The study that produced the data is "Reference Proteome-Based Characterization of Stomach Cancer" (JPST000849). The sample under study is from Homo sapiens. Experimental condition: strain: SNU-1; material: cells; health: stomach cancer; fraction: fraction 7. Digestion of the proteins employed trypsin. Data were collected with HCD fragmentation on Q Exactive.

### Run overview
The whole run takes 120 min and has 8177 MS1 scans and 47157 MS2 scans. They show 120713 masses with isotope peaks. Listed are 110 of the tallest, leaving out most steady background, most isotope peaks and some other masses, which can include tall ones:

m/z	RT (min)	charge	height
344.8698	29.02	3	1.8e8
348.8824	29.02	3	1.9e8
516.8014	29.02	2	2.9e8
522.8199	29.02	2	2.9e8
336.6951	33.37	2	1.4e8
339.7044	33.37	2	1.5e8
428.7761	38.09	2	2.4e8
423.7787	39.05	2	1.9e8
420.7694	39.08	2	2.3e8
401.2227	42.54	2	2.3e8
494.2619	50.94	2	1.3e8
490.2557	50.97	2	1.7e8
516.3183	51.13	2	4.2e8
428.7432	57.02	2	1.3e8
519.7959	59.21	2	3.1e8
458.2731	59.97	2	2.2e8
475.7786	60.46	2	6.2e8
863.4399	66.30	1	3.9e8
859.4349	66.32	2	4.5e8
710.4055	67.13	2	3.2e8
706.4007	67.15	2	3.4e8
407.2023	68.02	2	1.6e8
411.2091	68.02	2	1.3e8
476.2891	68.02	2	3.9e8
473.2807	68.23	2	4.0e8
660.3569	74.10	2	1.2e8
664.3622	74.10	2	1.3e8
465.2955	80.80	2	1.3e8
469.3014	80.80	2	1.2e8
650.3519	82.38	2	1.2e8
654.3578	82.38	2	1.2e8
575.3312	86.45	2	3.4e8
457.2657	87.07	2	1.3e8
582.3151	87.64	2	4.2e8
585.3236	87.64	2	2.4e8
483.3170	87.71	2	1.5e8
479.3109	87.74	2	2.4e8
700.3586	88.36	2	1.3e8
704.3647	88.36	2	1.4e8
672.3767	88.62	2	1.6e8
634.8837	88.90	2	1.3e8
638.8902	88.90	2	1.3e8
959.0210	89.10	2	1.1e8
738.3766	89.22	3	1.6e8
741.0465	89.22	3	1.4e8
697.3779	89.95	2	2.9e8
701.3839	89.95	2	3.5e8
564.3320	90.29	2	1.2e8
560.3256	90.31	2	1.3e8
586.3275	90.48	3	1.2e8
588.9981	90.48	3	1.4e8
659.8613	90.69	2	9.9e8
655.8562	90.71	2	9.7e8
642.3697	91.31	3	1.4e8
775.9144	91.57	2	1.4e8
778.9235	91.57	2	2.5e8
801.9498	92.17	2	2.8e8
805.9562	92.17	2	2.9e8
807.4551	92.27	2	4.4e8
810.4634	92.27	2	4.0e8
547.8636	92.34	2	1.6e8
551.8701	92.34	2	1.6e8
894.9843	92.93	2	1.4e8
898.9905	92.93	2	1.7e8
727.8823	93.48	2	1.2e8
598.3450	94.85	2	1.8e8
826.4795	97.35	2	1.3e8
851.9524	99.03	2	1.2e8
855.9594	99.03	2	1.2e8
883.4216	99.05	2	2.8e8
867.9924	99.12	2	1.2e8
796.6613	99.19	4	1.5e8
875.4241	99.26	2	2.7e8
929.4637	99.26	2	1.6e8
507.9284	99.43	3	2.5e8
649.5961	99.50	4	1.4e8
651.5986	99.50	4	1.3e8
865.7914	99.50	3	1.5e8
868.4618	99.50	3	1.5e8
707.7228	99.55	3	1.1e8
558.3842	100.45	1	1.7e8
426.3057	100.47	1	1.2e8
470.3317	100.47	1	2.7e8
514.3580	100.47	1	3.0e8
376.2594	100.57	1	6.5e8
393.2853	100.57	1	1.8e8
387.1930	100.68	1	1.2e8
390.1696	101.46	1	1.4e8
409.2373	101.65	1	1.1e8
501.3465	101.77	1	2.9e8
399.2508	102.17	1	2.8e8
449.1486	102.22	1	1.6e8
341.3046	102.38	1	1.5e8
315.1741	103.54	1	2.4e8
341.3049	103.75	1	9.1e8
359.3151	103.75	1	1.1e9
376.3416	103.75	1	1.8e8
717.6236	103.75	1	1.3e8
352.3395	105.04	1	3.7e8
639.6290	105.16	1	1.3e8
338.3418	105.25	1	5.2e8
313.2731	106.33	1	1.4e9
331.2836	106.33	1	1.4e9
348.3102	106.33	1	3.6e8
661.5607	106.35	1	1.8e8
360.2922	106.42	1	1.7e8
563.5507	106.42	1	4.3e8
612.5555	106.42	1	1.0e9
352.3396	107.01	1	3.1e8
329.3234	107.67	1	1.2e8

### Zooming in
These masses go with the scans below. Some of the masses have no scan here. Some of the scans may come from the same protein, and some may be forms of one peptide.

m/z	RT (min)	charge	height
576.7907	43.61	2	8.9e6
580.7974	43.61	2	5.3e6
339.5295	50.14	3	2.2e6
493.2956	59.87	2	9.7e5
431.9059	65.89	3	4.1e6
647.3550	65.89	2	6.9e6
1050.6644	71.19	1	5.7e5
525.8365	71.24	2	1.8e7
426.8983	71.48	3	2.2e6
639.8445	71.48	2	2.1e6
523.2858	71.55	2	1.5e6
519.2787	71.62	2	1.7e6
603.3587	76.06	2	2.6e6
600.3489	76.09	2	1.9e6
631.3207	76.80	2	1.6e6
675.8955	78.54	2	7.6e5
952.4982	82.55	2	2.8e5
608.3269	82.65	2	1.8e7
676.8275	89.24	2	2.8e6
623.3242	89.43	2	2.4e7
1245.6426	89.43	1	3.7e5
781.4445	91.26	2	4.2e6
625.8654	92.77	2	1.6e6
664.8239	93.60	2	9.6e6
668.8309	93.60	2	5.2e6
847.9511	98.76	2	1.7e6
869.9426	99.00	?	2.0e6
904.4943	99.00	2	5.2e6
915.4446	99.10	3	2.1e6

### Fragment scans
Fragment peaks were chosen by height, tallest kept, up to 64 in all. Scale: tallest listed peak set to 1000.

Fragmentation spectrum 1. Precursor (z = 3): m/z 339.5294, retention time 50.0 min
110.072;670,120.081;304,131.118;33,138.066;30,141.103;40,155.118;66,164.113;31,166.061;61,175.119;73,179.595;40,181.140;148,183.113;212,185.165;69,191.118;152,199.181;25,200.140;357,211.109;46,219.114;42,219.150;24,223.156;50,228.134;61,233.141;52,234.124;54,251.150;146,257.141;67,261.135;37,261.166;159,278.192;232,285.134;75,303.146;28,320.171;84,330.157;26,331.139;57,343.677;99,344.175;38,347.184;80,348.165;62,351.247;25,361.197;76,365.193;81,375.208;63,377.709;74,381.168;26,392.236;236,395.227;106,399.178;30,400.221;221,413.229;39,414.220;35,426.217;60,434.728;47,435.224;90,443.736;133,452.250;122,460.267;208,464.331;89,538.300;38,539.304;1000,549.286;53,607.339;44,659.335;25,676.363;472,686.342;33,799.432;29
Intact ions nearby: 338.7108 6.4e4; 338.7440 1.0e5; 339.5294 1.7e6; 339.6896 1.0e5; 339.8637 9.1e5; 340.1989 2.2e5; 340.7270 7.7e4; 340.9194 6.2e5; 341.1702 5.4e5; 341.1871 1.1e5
Sequence: LNLHFNPR[+6.0201] [99%]
Fragment annotation:
| m/z | ion |
|---|---|
| 181.140 | y1 |
| 278.192 | y2 |
| 392.236 | y3 |
| 539.304 | y4 |
| 676.363 | y5 |
| 395.227 | y6++ |
| 452.250 | y7++ |
| 228.134 | b2 |
| 164.113 | y1-NH3 |
| 261.166 | y2-NH3 |
| 375.208 | y3-NH3 |
| 659.335 | y5-NH3 |
| 443.736 | y7-NH3++ |
| 211.109 | b2-NH3 |
| 460.267 | b4-H2O |
| 607.339 | b5-H2O |
| 361.197 | b6-H2O++ |
| 200.140 | a2 |
| 223.156 | internal LH-CO |
| 251.150 | internal LH |
| 257.141 | internal HF-CO |
| 285.134 | internal HF |
| 365.193 | internal NLH |
| 399.178 | internal HFN |
| 110.072 | Imm-H |
| 120.081 | Imm-F |

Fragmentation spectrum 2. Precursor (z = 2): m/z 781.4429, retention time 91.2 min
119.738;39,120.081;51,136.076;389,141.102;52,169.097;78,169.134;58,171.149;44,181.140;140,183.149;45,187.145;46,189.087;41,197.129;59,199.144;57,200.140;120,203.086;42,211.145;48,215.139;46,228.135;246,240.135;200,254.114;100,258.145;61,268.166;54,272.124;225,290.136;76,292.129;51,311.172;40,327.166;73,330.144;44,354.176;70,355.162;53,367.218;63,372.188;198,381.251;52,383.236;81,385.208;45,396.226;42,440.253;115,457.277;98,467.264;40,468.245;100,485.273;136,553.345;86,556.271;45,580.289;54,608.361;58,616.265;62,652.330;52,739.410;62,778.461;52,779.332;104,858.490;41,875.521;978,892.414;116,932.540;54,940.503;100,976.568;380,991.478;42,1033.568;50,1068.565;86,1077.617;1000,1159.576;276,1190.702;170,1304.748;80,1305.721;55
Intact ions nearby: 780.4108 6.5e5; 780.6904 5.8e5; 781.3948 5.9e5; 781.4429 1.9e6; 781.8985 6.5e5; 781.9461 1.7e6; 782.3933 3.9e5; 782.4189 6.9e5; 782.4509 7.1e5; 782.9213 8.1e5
Sequence: GSLNITTPGLQIWR[+6.0201] [99%]
Fragment annotation:
| m/z | ion |
|---|---|
| 181.140 | y1 |
| 367.218 | y2 |
| 608.361 | y4 |
| 778.461 | y6 |
| 875.521 | y7 |
| 976.568 | y8 |
| 1077.617 | y9 |
| 1190.702 | y10 |
| 1304.748 | y11 |
| 258.145 | b3 |
| 372.188 | b4 |
| 485.273 | b5 |
| 858.490 | y7-NH3 |
| 240.135 | b3-H2O |
| 354.176 | b4-H2O |
| 355.162 | b4-NH3 |
| 467.264 | b5-H2O |
| 468.245 | b5-NH3 |
| 457.277 | a5 |
| 187.145 | internal IT-CO |
| 197.129 | internal IT-H2O |
| 200.140 | internal LN-CO |
| 215.139 | internal IT |
| 228.135 | internal LN |
| 268.166 | internal PGL |
| 396.226 | internal PGLQ |

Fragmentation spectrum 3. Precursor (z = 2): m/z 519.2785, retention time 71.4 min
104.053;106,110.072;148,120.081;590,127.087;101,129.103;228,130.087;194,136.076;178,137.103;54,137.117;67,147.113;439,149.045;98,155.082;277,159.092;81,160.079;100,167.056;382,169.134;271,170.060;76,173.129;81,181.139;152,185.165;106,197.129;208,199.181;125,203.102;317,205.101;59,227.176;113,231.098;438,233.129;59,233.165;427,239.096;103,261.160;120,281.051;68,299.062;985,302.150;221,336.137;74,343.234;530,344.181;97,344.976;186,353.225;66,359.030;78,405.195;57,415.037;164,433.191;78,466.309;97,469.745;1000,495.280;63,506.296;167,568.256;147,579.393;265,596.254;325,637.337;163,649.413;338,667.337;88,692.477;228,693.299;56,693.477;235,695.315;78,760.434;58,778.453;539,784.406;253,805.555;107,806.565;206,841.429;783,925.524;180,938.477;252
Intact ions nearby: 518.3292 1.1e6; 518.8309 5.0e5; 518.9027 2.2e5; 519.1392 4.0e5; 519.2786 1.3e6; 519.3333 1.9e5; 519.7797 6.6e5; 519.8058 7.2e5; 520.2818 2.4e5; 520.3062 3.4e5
Sequence: VPGFMYPVK [99%]
Fragment annotation:
| m/z | ion |
|---|---|
| 147.113 | y1 |
| 343.234 | y3 |
| 506.296 | y4 |
| 637.337 | y5 |
| 784.406 | y6 |
| 841.429 | y7 |
| 938.477 | y8 |
| 469.745 | y8++ |
| 197.129 | b2 |
| 695.315 | b6 |
| 129.103 | y1-H2O |
| 130.087 | y1-NH3 |
| 169.134 | a2 |
| 302.150 | internal PGF |
| 336.137 | internal GFM |
| 433.191 | internal PGFM |
| 596.254 | internal PGFMY |
| 104.053 | Imm-M |
| 120.081 | Imm-F |
| 136.076 | Imm-Y |

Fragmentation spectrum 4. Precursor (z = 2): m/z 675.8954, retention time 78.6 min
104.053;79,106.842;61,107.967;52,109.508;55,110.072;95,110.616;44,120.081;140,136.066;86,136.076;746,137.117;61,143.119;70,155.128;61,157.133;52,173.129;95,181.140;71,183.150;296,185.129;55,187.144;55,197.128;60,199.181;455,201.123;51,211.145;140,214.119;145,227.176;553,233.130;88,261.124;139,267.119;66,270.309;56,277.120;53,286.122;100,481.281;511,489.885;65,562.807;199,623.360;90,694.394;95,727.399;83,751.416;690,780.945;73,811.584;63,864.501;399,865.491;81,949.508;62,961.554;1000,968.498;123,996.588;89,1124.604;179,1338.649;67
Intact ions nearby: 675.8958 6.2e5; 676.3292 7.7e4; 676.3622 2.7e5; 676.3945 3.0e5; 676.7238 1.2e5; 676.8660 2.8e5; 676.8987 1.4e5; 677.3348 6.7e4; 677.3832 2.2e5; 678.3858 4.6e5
Sequence: LLYPLGGQTNLR[+6.0201] [99%]
Fragment annotation:
| m/z | ion |
|---|---|
| 181.140 | y1 |
| 694.394 | y6 |
| 751.416 | y7 |
| 864.501 | y8 |
| 961.554 | y9 |
| 481.281 | y9++ |
| 562.807 | y10++ |
| 227.176 | b2 |
| 199.181 | a2 |
| 183.150 | internal PL-CO |
| 211.145 | internal PL |
| 233.130 | internal YP-CO |
| 261.124 | internal YP |
| 136.076 | Imm-Y |

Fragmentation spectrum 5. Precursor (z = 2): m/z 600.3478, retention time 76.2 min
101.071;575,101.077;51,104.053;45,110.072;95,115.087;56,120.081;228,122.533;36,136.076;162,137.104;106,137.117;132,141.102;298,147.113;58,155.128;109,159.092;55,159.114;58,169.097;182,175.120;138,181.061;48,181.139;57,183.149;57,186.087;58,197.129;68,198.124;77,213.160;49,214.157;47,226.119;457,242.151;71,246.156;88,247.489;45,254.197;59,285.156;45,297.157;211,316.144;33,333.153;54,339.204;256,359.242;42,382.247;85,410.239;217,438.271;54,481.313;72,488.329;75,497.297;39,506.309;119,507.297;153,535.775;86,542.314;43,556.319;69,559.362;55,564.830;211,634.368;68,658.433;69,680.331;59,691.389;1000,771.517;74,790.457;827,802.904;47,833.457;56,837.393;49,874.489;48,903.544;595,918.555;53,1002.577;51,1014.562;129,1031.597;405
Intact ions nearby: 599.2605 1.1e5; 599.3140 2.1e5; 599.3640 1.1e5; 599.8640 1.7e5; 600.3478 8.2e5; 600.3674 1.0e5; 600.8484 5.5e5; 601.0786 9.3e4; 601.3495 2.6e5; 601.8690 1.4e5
Sequence: APQLVGQFIAR [99%]
Fragment annotation:
| m/z | ion |
|---|---|
| 175.120 | y1 |
| 246.156 | y2 |
| 359.242 | y3 |
| 506.309 | y4 |
| 634.368 | y5 |
| 691.389 | y6 |
| 790.457 | y7 |
| 903.544 | y8 |
| 1031.597 | y9 |
| 564.830 | y10++ |
| 169.097 | b2 |
| 297.157 | b3 |
| 410.239 | b4 |
| 1014.562 | y9-NH3 |
| 556.319 | y10-NH3++ |
| 141.102 | a2 |
| 382.247 | a4 |
| 186.087 | internal GQ |
| 198.124 | internal PQ-CO |
| 213.160 | internal LV |
| 214.157 | internal QL-CO |
| 226.119 | internal PQ |
| 242.151 | internal QL |
| 285.156 | internal VGQ |
| 339.204 | internal PQL |
| 438.271 | internal PQLV |
| 101.071 | Imm-Q |
| 120.081 | Imm-F |

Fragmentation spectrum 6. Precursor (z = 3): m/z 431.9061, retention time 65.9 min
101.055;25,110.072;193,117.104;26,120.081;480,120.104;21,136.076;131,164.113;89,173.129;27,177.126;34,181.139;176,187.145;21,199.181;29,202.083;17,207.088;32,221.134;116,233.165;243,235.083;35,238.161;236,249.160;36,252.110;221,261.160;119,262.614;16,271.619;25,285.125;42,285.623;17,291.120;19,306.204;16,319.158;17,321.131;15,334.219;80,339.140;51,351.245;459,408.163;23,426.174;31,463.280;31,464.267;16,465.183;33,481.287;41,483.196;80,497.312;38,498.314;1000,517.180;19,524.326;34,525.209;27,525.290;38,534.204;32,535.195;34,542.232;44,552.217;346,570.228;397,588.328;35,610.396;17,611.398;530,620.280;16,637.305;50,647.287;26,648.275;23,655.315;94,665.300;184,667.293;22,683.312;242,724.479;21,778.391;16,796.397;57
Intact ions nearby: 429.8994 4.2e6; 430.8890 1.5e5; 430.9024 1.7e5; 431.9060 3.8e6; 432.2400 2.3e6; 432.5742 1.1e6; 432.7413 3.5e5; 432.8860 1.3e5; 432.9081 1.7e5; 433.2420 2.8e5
Sequence: HNSSGSILFLGR[+6.0201] [99%]
Fragment annotation:
| m/z | ion |
|---|---|
| 181.139 | y1 |
| 238.161 | y2 |
| 351.245 | y3 |
| 498.314 | y4 |
| 611.398 | y5 |
| 306.204 | y5++ |
| 724.479 | y6 |
| 252.110 | b2 |
| 339.140 | b3 |
| 426.174 | b4 |
| 483.196 | b5 |
| 570.228 | b6 |
| 683.312 | b7 |
| 796.397 | b8 |
| 164.113 | y1-NH3 |
| 221.134 | y2-NH3 |
| 334.219 | y3-NH3 |
| 481.287 | y4-NH3 |
| 235.083 | b2-NH3 |
| 321.131 | b3-H2O |
| 408.163 | b4-H2O |
| 465.183 | b5-H2O |
| 552.217 | b6-H2O |
| 665.300 | b7-H2O |
| 778.391 | b8-H2O |
| 542.232 | a6 |
| 655.315 | a7 |
| 202.083 | internal NS |
| 233.165 | internal LF-CO |
| 261.160 | internal LF |
| 110.072 | Imm-H |
| 120.081 | Imm-F |

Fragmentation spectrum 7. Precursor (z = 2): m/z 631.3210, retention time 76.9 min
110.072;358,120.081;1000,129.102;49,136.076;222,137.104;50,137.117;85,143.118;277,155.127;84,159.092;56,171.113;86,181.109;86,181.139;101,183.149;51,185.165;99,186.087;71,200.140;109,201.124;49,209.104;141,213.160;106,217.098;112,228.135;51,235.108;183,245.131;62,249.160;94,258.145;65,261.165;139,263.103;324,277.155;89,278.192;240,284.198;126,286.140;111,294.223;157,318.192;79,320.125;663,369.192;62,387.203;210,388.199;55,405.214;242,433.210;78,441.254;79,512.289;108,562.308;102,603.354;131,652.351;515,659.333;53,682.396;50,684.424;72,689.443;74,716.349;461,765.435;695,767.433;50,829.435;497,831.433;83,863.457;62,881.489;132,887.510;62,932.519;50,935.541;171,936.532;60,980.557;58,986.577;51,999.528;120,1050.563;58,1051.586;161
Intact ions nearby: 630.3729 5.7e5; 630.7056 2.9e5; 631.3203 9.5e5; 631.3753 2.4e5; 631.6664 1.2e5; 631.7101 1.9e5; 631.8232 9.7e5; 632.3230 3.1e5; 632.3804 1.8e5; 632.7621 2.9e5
Sequence: FDGILGM[+15.9949]AYPR[+6.0201] [99%]
Fragment annotation:
| m/z | ion |
|---|---|
| 181.139 | y1 |
| 278.192 | y2 |
| 441.254 | y3 |
| 512.289 | y4 |
| 659.333 | y5 |
| 716.349 | y6 |
| 829.435 | y7 |
| 999.528 | y9 |
| 263.103 | b2 |
| 320.125 | b3 |
| 433.210 | b4 |
| 261.165 | y2-NH3 |
| 652.351 | y6-CH4SO |
| 765.435 | y7-CH4SO |
| 935.541 | y9-CH4SO |
| 1050.563 | y10-CH4SO |
| 235.108 | a2 |
| 405.214 | a4 |
| 143.118 | internal GI-CO |
| 171.113 | internal GI |
| 284.198 | internal GIL |
| 286.140 | internal DGI |
| 120.081 | Imm-F |
| 136.076 | Imm-Y |

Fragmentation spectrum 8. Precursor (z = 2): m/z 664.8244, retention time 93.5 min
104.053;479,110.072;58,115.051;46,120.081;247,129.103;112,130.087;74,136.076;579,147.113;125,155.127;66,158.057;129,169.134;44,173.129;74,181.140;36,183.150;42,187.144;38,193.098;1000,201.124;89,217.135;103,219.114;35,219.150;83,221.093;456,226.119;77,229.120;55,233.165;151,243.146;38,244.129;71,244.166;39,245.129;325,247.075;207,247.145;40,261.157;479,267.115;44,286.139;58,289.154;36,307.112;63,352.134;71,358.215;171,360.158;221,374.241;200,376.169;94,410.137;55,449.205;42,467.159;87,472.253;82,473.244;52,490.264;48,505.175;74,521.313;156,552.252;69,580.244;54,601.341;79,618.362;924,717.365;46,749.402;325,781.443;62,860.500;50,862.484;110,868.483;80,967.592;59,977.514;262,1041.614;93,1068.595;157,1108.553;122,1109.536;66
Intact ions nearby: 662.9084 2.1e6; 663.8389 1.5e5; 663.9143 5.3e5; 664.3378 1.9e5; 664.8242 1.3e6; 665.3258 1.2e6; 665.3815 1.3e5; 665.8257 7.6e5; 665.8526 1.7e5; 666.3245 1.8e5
Sequence: GYMDLMPFINK [99%]
Fragment annotation:
| m/z | ion |
|---|---|
| 147.113 | y1 |
| 261.157 | y2 |
| 374.241 | y3 |
| 521.313 | y4 |
| 618.362 | y5 |
| 749.402 | y6 |
| 862.484 | y7 |
| 977.514 | y8 |
| 1108.553 | y9 |
| 221.093 | b2 |
| 352.134 | b3 |
| 467.159 | b4 |
| 580.244 | b5 |
| 129.103 | y1-H2O |
| 130.087 | y1-NH3 |
| 243.146 | y2-H2O |
| 244.129 | y2-NH3 |
| 601.341 | y5-NH3 |
| 193.098 | a2 |
| 552.252 | a5 |
| 201.124 | internal DL-CO |
| 217.135 | internal PF-CO |
| 229.120 | internal DL |
| 245.129 | internal PF |
| 247.075 | internal MD |
| 358.215 | internal PFI |
| 360.158 | internal MDL |
| 376.169 | internal MPF |
| 410.137 | internal YMD |
| 472.253 | internal PFIN |
| 104.053 | Imm-M |
| 120.081 | Imm-F |
| 136.076 | Imm-Y |

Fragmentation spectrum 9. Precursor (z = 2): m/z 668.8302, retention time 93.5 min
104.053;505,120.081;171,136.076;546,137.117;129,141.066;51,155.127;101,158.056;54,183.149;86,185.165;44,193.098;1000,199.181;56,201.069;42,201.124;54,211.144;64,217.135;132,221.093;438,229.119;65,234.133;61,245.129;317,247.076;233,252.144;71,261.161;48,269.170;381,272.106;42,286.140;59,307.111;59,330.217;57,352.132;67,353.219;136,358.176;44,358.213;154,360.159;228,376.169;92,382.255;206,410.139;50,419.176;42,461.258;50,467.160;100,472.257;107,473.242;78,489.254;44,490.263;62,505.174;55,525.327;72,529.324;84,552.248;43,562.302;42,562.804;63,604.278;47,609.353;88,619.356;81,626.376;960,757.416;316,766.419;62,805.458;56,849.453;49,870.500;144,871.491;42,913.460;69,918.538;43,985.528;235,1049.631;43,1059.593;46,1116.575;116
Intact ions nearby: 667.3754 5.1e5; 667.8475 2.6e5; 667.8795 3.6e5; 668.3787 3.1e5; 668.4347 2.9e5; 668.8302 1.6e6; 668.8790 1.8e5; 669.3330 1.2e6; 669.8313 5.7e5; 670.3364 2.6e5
Relative to scan 8, the neutral mass is about 8.01 Da heavier. Recurring here: scan 8's b2, b3 and b4. Moved by the same mass: scan 8's y1 to 155.127, y2 to 269.170, y3 to 382.255, y4 to 529.324, y5 to 626.376.
Sequence: GYMDLMPFINK[+8.0142] [99%]
Fragment annotation:
| m/z | ion |
|---|---|
| 155.127 | y1 |
| 269.170 | y2 |
| 382.255 | y3 |
| 529.324 | y4 |
| 626.376 | y5 |
| 757.416 | y6 |
| 870.500 | y7 |
| 985.528 | y8 |
| 1116.575 | y9 |
| 221.093 | b2 |
| 352.132 | b3 |
| 467.160 | b4 |
| 137.117 | y1-H2O |
| 252.144 | y2-NH3 |
| 609.353 | y5-NH3 |
| 193.098 | a2 |
| 201.124 | internal DL-CO |
| 217.135 | internal PF-CO |
| 229.119 | internal DL |
| 245.129 | internal PF |
| 247.076 | internal MD |
| 261.161 | internal FI |
| 358.213 | internal PFI |
| 360.159 | internal MDL |
| 376.169 | internal MPF |
| 410.139 | internal YMD |
| 472.257 | internal PFIN |
| 489.254 | internal LMPF |
| 104.053 | Imm-M |
| 120.081 | Imm-F |
| 136.076 | Imm-Y |

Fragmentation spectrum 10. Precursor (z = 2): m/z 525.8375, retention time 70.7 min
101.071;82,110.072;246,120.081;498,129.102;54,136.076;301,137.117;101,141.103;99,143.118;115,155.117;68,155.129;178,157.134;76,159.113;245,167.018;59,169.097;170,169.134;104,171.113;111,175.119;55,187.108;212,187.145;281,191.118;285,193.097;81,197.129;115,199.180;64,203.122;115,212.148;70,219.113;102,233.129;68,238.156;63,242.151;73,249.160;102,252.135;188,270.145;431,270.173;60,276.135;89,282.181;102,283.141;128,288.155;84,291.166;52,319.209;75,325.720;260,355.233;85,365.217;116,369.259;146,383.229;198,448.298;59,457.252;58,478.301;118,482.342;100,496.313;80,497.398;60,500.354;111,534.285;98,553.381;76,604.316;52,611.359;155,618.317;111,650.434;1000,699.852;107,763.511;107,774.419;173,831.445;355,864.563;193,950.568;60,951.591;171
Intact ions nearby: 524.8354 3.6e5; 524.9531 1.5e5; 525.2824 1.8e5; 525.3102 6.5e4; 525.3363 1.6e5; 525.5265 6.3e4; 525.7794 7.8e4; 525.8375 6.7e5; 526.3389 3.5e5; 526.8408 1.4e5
Sequence: VSTLPAITLK[+8.0142] [99%]
Fragment annotation:
| m/z | ion |
|---|---|
| 155.129 | y1 |
| 369.259 | y3 |
| 482.342 | y4 |
| 553.381 | y5 |
| 650.434 | y6 |
| 325.720 | y6++ |
| 763.511 | y7 |
| 864.563 | y8 |
| 951.591 | y9 |
| 187.108 | b2 |
| 288.155 | b3 |
| 137.117 | y1-H2O |
| 169.097 | b2-H2O |
| 270.145 | b3-H2O |
| 383.229 | b4-H2O |
| 159.113 | a2 |
| 282.181 | internal LPA |
| 496.313 | internal PAITL |

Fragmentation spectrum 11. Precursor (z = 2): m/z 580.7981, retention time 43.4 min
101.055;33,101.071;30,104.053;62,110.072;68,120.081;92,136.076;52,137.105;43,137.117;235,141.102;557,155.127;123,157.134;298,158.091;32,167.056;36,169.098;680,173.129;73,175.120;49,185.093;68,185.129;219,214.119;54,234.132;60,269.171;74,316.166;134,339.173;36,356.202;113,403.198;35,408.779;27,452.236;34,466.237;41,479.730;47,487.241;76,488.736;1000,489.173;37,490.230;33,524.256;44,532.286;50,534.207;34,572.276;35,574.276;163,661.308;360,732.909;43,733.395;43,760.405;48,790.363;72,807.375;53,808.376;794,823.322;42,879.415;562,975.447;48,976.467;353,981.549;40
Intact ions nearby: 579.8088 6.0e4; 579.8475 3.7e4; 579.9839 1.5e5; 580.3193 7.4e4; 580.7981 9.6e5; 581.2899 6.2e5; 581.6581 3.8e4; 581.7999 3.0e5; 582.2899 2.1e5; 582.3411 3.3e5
Sequence: IAPAFSSMSNK[+8.0142] [99%]
Fragment annotation:
| m/z | ion |
|---|---|
| 155.127 | y1 |
| 269.171 | y2 |
| 356.202 | y3 |
| 487.241 | y4 |
| 574.276 | y5 |
| 661.308 | y6 |
| 808.376 | y7 |
| 879.415 | y8 |
| 976.467 | y9 |
| 488.736 | y9++ |
| 524.256 | y10++ |
| 185.129 | b2 |
| 137.117 | y1-H2O |
| 339.173 | y3-NH3 |
| 790.363 | y7-H2O |
| 479.730 | y9-H2O++ |
| 157.134 | a2 |
| 141.102 | internal AP-CO |
| 169.098 | internal AP |
| 316.166 | internal PAF |
| 403.198 | internal PAFS |
| 490.230 | internal PAFSS |
| 104.053 | Imm-M |
| 120.081 | Imm-F |

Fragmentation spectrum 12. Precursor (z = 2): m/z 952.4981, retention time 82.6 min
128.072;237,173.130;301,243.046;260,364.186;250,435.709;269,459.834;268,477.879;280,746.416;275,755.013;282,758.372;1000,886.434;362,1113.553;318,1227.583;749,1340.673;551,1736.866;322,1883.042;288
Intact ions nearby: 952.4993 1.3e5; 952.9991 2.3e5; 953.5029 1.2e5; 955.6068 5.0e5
Sequence: VTSYIINNLQPDTTYR[+6.0201] [90%]
Fragment annotation:
| m/z | ion |
|---|---|
| 758.372 | y6 |
| 886.434 | y7 |
| 1113.553 | y9 |
| 1227.583 | y10 |
| 1340.673 | y11 |
| 173.130 | a2 |
| 364.186 | internal SYI |

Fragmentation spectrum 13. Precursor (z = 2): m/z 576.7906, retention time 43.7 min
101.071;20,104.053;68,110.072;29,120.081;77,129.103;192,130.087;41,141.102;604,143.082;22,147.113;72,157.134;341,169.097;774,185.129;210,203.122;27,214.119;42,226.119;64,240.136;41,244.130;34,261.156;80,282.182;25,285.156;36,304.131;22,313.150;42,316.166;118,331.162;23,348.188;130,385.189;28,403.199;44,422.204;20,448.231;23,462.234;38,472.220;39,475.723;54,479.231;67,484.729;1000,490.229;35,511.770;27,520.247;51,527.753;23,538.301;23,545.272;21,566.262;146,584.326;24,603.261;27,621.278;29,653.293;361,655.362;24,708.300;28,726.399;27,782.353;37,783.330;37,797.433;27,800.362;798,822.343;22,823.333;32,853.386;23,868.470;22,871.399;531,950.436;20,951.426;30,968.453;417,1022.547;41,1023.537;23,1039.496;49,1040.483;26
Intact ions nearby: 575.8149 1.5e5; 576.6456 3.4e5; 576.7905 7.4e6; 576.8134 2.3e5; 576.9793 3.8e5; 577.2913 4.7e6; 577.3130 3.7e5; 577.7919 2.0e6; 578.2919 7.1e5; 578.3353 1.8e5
Compared with scan 11, the neutral mass is about 8.01 Da lighter. Recurring here: that scan's b2. Shifted by that mass: that scan's y1 to 147.113, y2 to 261.156, y3 to 348.188, y4 to 479.231, y5 to 566.262.
Sequence: IAPAFSSMSNK [99%]
Fragment annotation:
| m/z | ion |
|---|---|
| 147.113 | y1 |
| 261.156 | y2 |
| 348.188 | y3 |
| 479.231 | y4 |
| 566.262 | y5 |
| 653.293 | y6 |
| 800.362 | y7 |
| 871.399 | y8 |
| 968.453 | y9 |
| 484.729 | y9++ |
| 1039.496 | y10 |
| 520.247 | y10++ |
| 185.129 | b2 |
| 282.182 | b3 |
| 129.103 | y1-H2O |
| 130.087 | y1-NH3 |
| 244.130 | y2-NH3 |
| 331.162 | y3-NH3 |
| 782.353 | y7-H2O |
| 783.330 | y7-NH3 |
| 853.386 | y8-H2O |
| 950.436 | y9-H2O |
| 951.426 | y9-NH3 |
| 475.723 | y9-H2O++ |
| 157.134 | a2 |
| 141.102 | internal AP-CO |
| 169.097 | internal AP |
| 240.136 | internal APA |
| 316.166 | internal PAF |
| 403.199 | internal PAFS |
| 490.229 | internal PAFSS |
| 104.053 | Imm-M |
| 120.081 | Imm-F |

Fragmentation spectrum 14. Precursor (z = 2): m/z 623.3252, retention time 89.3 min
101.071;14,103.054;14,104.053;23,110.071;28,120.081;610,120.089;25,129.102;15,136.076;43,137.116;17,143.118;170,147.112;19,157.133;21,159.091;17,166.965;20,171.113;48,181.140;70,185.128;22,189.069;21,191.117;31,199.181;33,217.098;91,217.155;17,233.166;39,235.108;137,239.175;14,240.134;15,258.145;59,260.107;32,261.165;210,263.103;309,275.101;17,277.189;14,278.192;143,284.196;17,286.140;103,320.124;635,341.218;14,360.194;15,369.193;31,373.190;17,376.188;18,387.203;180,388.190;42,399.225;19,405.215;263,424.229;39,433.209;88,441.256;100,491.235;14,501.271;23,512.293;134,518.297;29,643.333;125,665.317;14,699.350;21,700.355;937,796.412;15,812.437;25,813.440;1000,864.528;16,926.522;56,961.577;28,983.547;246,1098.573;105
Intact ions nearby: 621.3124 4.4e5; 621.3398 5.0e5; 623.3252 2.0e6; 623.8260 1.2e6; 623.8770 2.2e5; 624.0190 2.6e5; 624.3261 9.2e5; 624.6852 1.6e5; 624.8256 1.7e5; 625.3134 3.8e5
Relative to scan 7, this peptide measures about 15.99 Da lighter. Shared peaks include that scan's b2, b3, b4, y1, y2, y3 and y4. Moved by the same mass: that scan's y5 to 643.333, y6 to 700.355, y7 to 813.440, y9 to 983.547.
Sequence: FDGILGMAYPR[+6.0201] [99%]
Fragment annotation:
| m/z | ion |
|---|---|
| 181.140 | y1 |
| 278.192 | y2 |
| 441.256 | y3 |
| 512.293 | y4 |
| 643.333 | y5 |
| 700.355 | y6 |
| 813.440 | y7 |
| 926.522 | y8 |
| 983.547 | y9 |
| 1098.573 | y10 |
| 263.103 | b2 |
| 320.124 | b3 |
| 433.209 | b4 |
| 261.165 | y2-NH3 |
| 424.229 | y3-NH3 |
| 796.412 | y7-NH3 |
| 235.108 | a2 |
| 405.215 | a4 |
| 143.118 | internal GI-CO |
| 171.113 | internal GI |
| 189.069 | internal GM |
| 260.107 | internal GMA |
| 284.196 | internal GIL |
| 286.140 | internal DGI |
| 341.218 | internal GILG |
| 373.190 | internal LGMA |
| 399.225 | internal DGIL |
| 104.053 | Imm-M |
| 120.081 | Imm-F |
| 136.076 | Imm-Y |

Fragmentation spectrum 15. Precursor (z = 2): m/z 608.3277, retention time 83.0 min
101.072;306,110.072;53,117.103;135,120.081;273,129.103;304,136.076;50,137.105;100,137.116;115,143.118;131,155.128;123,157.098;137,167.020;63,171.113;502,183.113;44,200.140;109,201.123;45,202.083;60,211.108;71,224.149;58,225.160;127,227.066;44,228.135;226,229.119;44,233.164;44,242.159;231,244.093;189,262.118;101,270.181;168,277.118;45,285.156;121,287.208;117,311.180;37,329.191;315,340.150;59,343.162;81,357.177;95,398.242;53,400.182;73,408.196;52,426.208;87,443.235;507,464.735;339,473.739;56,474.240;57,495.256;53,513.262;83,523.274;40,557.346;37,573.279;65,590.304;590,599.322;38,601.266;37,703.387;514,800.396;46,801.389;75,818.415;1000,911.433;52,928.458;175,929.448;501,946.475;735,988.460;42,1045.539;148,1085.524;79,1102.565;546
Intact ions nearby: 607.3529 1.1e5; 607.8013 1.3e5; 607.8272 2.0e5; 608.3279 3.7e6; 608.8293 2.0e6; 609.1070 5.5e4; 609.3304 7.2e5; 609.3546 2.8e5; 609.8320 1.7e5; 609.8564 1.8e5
Sequence: LGVQDLFNSSK[+8.0142] [99%]
Fragment annotation:
| m/z | ion |
|---|---|
| 155.128 | y1 |
| 242.159 | y2 |
| 329.191 | y3 |
| 443.235 | y4 |
| 590.304 | y5 |
| 703.387 | y6 |
| 818.415 | y7 |
| 946.475 | y8 |
| 473.739 | y8++ |
| 1045.539 | y9 |
| 523.274 | y9++ |
| 1102.565 | y10 |
| 171.113 | b2 |
| 270.181 | b3 |
| 398.242 | b4 |
| 137.116 | y1-H2O |
| 224.149 | y2-H2O |
| 311.180 | y3-H2O |
| 426.208 | y4-NH3 |
| 573.279 | y5-NH3 |
| 801.389 | y7-NH3 |
| 928.458 | y8-H2O |
| 929.448 | y8-NH3 |
| 464.735 | y8-H2O++ |
| 495.256 | b5-H2O |
| 143.118 | a2 |
| 599.322 | parent-H2O++ |
| 129.103 | internal GV-CO |
| 157.098 | internal GV |
| 200.140 | internal VQ-CO |
| 201.123 | internal DL-CO |
| 202.083 | internal NS |
| 228.135 | internal VQ |
| 229.119 | internal DL |
| 244.093 | internal QD |
| 262.118 | internal FN |
| 285.156 | internal GVQ |
| 343.162 | internal VQD |
| 357.177 | internal QDL |
| 400.182 | internal GVQD |
| 101.072 | Imm-Q |
| 120.081 | Imm-F |
| 474.240 | y8++ iso1 |

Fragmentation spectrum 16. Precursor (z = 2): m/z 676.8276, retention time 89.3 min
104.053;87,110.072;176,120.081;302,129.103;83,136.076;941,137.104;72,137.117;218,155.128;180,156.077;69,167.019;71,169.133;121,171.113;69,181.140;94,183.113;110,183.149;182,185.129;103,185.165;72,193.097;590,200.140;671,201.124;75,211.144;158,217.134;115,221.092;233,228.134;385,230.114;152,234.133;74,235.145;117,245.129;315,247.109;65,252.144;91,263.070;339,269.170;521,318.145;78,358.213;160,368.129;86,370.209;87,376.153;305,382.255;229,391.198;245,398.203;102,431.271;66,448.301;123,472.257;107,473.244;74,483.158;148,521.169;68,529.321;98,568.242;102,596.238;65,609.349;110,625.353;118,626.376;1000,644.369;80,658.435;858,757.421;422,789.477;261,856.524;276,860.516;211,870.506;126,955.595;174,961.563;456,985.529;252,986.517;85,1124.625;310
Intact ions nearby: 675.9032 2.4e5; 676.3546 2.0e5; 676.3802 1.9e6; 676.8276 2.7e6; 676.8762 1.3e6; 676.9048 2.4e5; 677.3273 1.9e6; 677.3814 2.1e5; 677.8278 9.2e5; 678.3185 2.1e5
Against scan 9, this peptide measures about 15.99 Da heavier. Recurring here: that scan's y1, y2, y3, y4, y5, y6, y7 and y8. Moved by the same mass: scan 9's b3 to 368.129, b4 to 483.158.
Sequence: GYM[+15.9949]DLMPFINK[+8.0142] [99%]
Fragment annotation:
| m/z | ion |
|---|---|
| 155.128 | y1 |
| 269.170 | y2 |
| 382.255 | y3 |
| 529.321 | y4 |
| 626.376 | y5 |
| 757.421 | y6 |
| 870.506 | y7 |
| 985.529 | y8 |
| 221.092 | b2 |
| 368.129 | b3 |
| 483.158 | b4 |
| 596.238 | b5 |
| 137.117 | y1-H2O |
| 252.144 | y2-NH3 |
| 609.349 | y5-NH3 |
| 193.097 | a2 |
| 568.242 | a5 |
| 358.213 | internal PFI |
| 376.153 | internal M[+15.9949]DL |
| 472.257 | internal PFIN |
| 104.053 | Imm-M |
| 120.081 | Imm-F |
| 136.076 | Imm-Y |

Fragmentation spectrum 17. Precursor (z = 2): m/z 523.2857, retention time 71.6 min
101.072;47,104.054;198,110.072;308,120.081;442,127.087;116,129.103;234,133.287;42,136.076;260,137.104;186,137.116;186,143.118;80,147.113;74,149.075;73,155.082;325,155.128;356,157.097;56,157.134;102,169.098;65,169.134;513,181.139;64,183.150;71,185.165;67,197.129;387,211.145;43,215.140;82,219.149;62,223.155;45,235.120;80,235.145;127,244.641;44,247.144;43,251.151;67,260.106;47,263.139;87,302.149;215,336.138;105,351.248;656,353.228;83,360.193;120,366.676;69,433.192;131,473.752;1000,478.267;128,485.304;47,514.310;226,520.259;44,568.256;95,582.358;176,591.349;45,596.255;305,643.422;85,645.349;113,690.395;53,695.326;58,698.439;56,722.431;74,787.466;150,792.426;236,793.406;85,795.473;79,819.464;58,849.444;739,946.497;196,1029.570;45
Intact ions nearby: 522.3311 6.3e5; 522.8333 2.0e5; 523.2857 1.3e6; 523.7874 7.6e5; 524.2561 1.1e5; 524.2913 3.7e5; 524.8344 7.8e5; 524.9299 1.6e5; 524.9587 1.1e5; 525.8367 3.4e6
Against scan 3, the neutral mass is about 8.01 Da heavier. Recurring here: scan 3's b2 and b6. Shifted by that mass: that scan's y1 to 155.128, y3 to 351.248, y4 to 514.310, y5 to 645.349, y6 to 792.426.
Sequence: VPGFMYPVK[+8.0142] [99%]
Fragment annotation:
| m/z | ion |
|---|---|
| 155.128 | y1 |
| 351.248 | y3 |
| 514.310 | y4 |
| 645.349 | y5 |
| 792.426 | y6 |
| 849.444 | y7 |
| 946.497 | y8 |
| 473.752 | y8++ |
| 197.129 | b2 |
| 695.326 | b6 |
| 137.116 | y1-H2O |
| 169.134 | a2 |
| 127.087 | internal PG-CO |
| 155.082 | internal PG |
| 302.149 | internal PGF |
| 336.138 | internal GFM |
| 360.193 | internal YPV |
| 433.192 | internal PGFM |
| 596.255 | internal PGFMY |
| 104.054 | Imm-M |
| 120.081 | Imm-F |
| 136.076 | Imm-Y |

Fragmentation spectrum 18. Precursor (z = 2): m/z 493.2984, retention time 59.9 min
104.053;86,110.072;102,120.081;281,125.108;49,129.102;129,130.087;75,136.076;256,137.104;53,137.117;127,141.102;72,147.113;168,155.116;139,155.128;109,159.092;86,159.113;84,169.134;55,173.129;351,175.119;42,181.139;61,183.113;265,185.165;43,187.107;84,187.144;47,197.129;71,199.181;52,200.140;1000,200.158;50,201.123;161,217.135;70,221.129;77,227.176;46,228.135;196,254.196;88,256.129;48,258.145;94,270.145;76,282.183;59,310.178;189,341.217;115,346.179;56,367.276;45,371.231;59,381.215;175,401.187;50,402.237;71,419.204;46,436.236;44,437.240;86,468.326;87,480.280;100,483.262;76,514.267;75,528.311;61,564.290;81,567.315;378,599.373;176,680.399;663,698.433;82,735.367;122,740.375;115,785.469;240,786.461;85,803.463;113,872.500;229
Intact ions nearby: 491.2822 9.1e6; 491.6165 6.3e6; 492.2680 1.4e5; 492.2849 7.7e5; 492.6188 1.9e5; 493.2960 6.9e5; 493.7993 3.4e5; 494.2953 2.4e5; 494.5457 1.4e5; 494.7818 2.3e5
Sequence: LSSVMTIVK[+8.0142] [99%]
Fragment annotation:
| m/z | ion |
|---|---|
| 155.128 | y1 |
| 254.196 | y2 |
| 367.276 | y3 |
| 468.326 | y4 |
| 599.373 | y5 |
| 698.433 | y6 |
| 785.469 | y7 |
| 872.500 | y8 |
| 201.123 | b2 |
| 137.117 | y1-H2O |
| 183.113 | b2-H2O |
| 270.145 | b3-H2O |
| 173.129 | a2 |
| 346.179 | internal MTI |
| 104.053 | Imm-M |

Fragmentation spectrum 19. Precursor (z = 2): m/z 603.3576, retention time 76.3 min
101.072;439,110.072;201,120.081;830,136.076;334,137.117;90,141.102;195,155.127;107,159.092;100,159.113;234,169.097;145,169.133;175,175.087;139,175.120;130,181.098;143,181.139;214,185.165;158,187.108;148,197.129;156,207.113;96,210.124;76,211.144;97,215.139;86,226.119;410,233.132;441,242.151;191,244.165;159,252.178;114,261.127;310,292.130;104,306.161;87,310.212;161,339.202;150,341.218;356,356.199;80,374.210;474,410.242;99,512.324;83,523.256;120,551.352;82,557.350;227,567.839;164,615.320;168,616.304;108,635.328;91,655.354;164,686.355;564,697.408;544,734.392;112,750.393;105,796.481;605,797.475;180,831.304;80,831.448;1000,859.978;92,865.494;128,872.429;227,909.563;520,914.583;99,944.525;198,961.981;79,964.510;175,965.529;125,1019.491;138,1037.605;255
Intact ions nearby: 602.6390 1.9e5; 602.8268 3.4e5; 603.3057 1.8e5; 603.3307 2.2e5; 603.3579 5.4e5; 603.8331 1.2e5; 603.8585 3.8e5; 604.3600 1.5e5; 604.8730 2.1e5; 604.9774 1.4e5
Against scan 5, this peptide measures about 6.02 Da heavier. Shared peaks include scan 5's b2 and b4. Moved by the same mass: scan 5's y1 to 181.139, y2 to 252.178, y4 to 512.324, y6 to 697.408, y7 to 796.481.
Sequence: APQLVGQFIAR[+6.0201] [99%]
Fragment annotation:
| m/z | ion |
|---|---|
| 181.139 | y1 |
| 252.178 | y2 |
| 512.324 | y4 |
| 697.408 | y6 |
| 796.481 | y7 |
| 909.563 | y8 |
| 1037.605 | y9 |
| 567.839 | y10++ |
| 169.097 | b2 |
| 410.242 | b4 |
| 141.102 | a2 |
| 339.202 | internal PQL |
| 341.218 | internal QLV |
| 101.072 | Imm-Q |
| 120.081 | Imm-F |

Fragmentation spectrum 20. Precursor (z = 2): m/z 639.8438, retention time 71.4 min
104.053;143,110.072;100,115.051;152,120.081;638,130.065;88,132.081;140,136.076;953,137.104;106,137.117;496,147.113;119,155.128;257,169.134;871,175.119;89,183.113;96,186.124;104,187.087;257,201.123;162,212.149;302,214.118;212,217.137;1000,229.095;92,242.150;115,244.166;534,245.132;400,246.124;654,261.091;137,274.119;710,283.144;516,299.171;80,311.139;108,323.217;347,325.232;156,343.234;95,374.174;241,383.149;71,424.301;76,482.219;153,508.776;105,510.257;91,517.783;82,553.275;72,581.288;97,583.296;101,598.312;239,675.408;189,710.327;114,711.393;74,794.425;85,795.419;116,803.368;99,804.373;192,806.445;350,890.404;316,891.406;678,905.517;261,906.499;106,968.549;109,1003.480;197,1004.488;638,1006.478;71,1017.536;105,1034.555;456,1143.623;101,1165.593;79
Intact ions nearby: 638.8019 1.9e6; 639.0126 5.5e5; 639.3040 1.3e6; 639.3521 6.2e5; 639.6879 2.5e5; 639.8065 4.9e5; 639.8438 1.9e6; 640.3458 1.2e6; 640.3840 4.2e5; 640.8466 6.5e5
Sequence: LMEVMNHVLGK[+8.0142] [99%]
Fragment annotation:
| m/z | ion |
|---|---|
| 155.128 | y1 |
| 212.149 | y2 |
| 325.232 | y3 |
| 424.301 | y4 |
| 675.408 | y6 |
| 806.445 | y7 |
| 905.517 | y8 |
| 1034.555 | y9 |
| 517.783 | y9++ |
| 1165.593 | y10 |
| 583.296 | y10++ |
| 245.132 | b2 |
| 374.174 | b3 |
| 137.117 | y1-H2O |
| 1017.536 | y9-NH3 |
| 508.776 | y9-H2O++ |
| 217.137 | a2 |
| 383.149 | internal MNH |
| 482.219 | internal VMNH |
| 104.053 | Imm-M |
| 110.072 | Imm-H |

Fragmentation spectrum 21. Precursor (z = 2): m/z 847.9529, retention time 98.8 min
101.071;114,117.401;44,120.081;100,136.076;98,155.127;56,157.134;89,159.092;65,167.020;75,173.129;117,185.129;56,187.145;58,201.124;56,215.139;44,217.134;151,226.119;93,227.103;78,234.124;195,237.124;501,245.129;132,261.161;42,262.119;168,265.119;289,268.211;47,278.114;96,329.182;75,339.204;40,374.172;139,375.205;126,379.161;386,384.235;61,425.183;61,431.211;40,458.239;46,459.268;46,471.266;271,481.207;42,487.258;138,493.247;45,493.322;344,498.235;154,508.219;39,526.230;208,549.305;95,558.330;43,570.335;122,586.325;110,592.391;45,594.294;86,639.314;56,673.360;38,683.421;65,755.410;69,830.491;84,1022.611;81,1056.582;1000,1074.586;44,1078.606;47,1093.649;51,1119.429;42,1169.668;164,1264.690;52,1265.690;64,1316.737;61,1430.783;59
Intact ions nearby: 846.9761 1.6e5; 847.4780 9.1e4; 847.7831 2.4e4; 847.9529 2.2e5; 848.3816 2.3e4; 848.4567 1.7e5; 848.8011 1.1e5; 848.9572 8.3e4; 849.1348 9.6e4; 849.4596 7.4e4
Sequence: TYNFLPEFLVSTQK[+8.0142] [99%]
Fragment annotation:
| m/z | ion |
|---|---|
| 155.127 | y1 |
| 384.235 | y3 |
| 471.266 | y4 |
| 570.335 | y5 |
| 683.421 | y6 |
| 830.491 | y7 |
| 1056.582 | y9 |
| 1169.668 | y10 |
| 1316.737 | y11 |
| 1430.783 | y12 |
| 265.119 | b2 |
| 379.161 | b3 |
| 526.230 | b4 |
| 639.314 | b5 |
| 508.219 | b4-H2O |
| 237.124 | a2 |
| 498.235 | a4 |
| 227.103 | internal PE |
| 234.124 | internal NF-CO |
| 261.161 | internal FL |
| 262.119 | internal NF |
| 278.114 | internal YN |
| 374.172 | internal PEF |
| 375.205 | internal NFL |
| 425.183 | internal YNF |
| 487.258 | internal FLPE |
| 586.325 | internal PEFLV |
| 673.360 | internal PEFLVS |
| 101.071 | Imm-Q |
| 120.081 | Imm-F |
| 136.076 | Imm-Y |

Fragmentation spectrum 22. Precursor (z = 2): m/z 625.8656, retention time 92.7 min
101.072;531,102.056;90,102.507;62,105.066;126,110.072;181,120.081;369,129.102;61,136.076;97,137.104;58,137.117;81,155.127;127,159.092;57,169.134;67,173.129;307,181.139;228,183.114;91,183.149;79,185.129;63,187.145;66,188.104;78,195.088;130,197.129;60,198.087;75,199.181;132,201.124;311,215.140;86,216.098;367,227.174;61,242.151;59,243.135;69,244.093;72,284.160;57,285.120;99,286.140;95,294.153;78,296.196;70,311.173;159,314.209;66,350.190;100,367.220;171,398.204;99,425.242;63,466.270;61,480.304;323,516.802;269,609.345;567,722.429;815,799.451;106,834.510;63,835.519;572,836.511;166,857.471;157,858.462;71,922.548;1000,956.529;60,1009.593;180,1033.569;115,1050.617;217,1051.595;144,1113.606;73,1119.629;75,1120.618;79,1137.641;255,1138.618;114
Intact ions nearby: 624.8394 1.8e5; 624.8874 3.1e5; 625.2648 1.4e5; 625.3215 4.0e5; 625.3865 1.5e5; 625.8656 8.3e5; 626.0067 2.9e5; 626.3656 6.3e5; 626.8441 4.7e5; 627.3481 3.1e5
Sequence: LSQSLLELWR[+6.0201] [99%]
Fragment annotation:
| m/z | ion |
|---|---|
| 181.139 | y1 |
| 367.220 | y2 |
| 480.304 | y3 |
| 609.345 | y4 |
| 722.429 | y5 |
| 835.519 | y6 |
| 922.548 | y7 |
| 1050.617 | y8 |
| 1137.641 | y9 |
| 201.124 | b2 |
| 350.190 | y2-NH3 |
| 1033.569 | y8-NH3 |
| 516.802 | y8-H2O++ |
| 1119.629 | y9-H2O |
| 1120.618 | y9-NH3 |
| 183.114 | b2-H2O |
| 311.173 | b3-H2O |
| 398.204 | b4-H2O |
| 173.129 | a2 |
| 188.104 | internal SQ-CO |
| 198.087 | internal SQ-H2O |
| 199.181 | internal LL-CO |
| 215.140 | internal LE-CO |
| 216.098 | internal SQ |
| 227.174 | internal LL |
| 243.135 | internal LE |
| 296.196 | internal SLL-H2O |
| 314.209 | internal SLL |
| 101.072 | Imm-Q |
| 102.056 | Imm-E |
| 159.092 | Imm-W |

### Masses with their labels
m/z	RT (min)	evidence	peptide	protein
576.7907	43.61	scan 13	IAPAFSSMSNK	TXNL1
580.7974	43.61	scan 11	IAPAFSSMSNK[+8.0142]	TXNL1
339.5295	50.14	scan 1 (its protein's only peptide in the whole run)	LNLHFNPR[+6.0201]	LGALS2 (rests on one peptide)
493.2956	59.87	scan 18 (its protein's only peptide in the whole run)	LSSVMTIVK[+8.0142]	MRM3 (rests on one peptide)
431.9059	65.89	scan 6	HNSSGSILFLGR[+6.0201]	SERPINB1
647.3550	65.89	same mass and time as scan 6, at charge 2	HNSSGSILFLGR[+6.0201]	SERPINB1
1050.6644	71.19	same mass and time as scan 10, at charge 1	VSTLPAITLK[+8.0142]	CTSD
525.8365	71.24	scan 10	VSTLPAITLK[+8.0142]	CTSD
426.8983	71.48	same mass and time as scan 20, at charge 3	LMEVMNHVLGK[+8.0142]	VIL1
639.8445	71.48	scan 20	LMEVMNHVLGK[+8.0142]	VIL1
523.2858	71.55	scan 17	VPGFMYPVK[+8.0142]	DHX30
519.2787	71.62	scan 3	VPGFMYPVK	DHX30
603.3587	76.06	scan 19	APQLVGQFIAR[+6.0201]	PDCD4
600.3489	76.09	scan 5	APQLVGQFIAR	PDCD4
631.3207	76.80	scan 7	FDGILGM[+15.9949]AYPR[+6.0201]	CTSD
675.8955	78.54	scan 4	LLYPLGGQTNLR[+6.0201]	NUP188
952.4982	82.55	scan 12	VTSYIINNLQPDTTYR[+6.0201]	FNDC3A
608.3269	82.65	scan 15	LGVQDLFNSSK[+8.0142]	SERPINB1
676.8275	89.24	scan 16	GYM[+15.9949]DLMPFINK[+8.0142]	TXNL1
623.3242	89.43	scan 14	FDGILGMAYPR[+6.0201]	CTSD
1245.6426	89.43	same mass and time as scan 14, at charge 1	FDGILGMAYPR[+6.0201]	CTSD
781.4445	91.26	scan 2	GSLNITTPGLQIWR[+6.0201]	VIL1
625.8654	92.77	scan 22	LSQSLLELWR[+6.0201]	DHX30
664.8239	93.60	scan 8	GYMDLMPFINK	TXNL1
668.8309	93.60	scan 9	GYMDLMPFINK[+8.0142]	TXNL1
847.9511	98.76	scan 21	TYNFLPEFLVSTQK[+8.0142]	SERPINB1
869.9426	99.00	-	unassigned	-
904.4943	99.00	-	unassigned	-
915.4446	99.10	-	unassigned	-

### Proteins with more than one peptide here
- Scans 2 and 20: 2 peptides of Villin-1 (VIL1, P09327). These scans cover residues 10-23 and 222-232 of its 827 residues.
- Scans 3, 17 and 22: 2 peptides of ATP-dependent RNA helicase DHX30 (DHX30, Q7L2E3). These scans cover residues 413-422 and 611-619 of its 1194 residues.
- Scans 6, 15 and 21: 3 peptides of Leukocyte elastase inhibitor (SERPINB1, P30740). These scans cover residues 97-110, 291-301 and 364-375 of its 379 residues.
- Scans 7, 10 and 14: 2 peptides of Cathepsin D (CTSD, P07339). These scans cover residues 195-205 and 332-341 of its 412 residues.
- Scans 8, 9, 11, 13 and 16: 2 peptides of Thioredoxin-like protein 1 (TXNL1, O43396). These scans cover residues 40-50 and 122-132 of its 289 residues.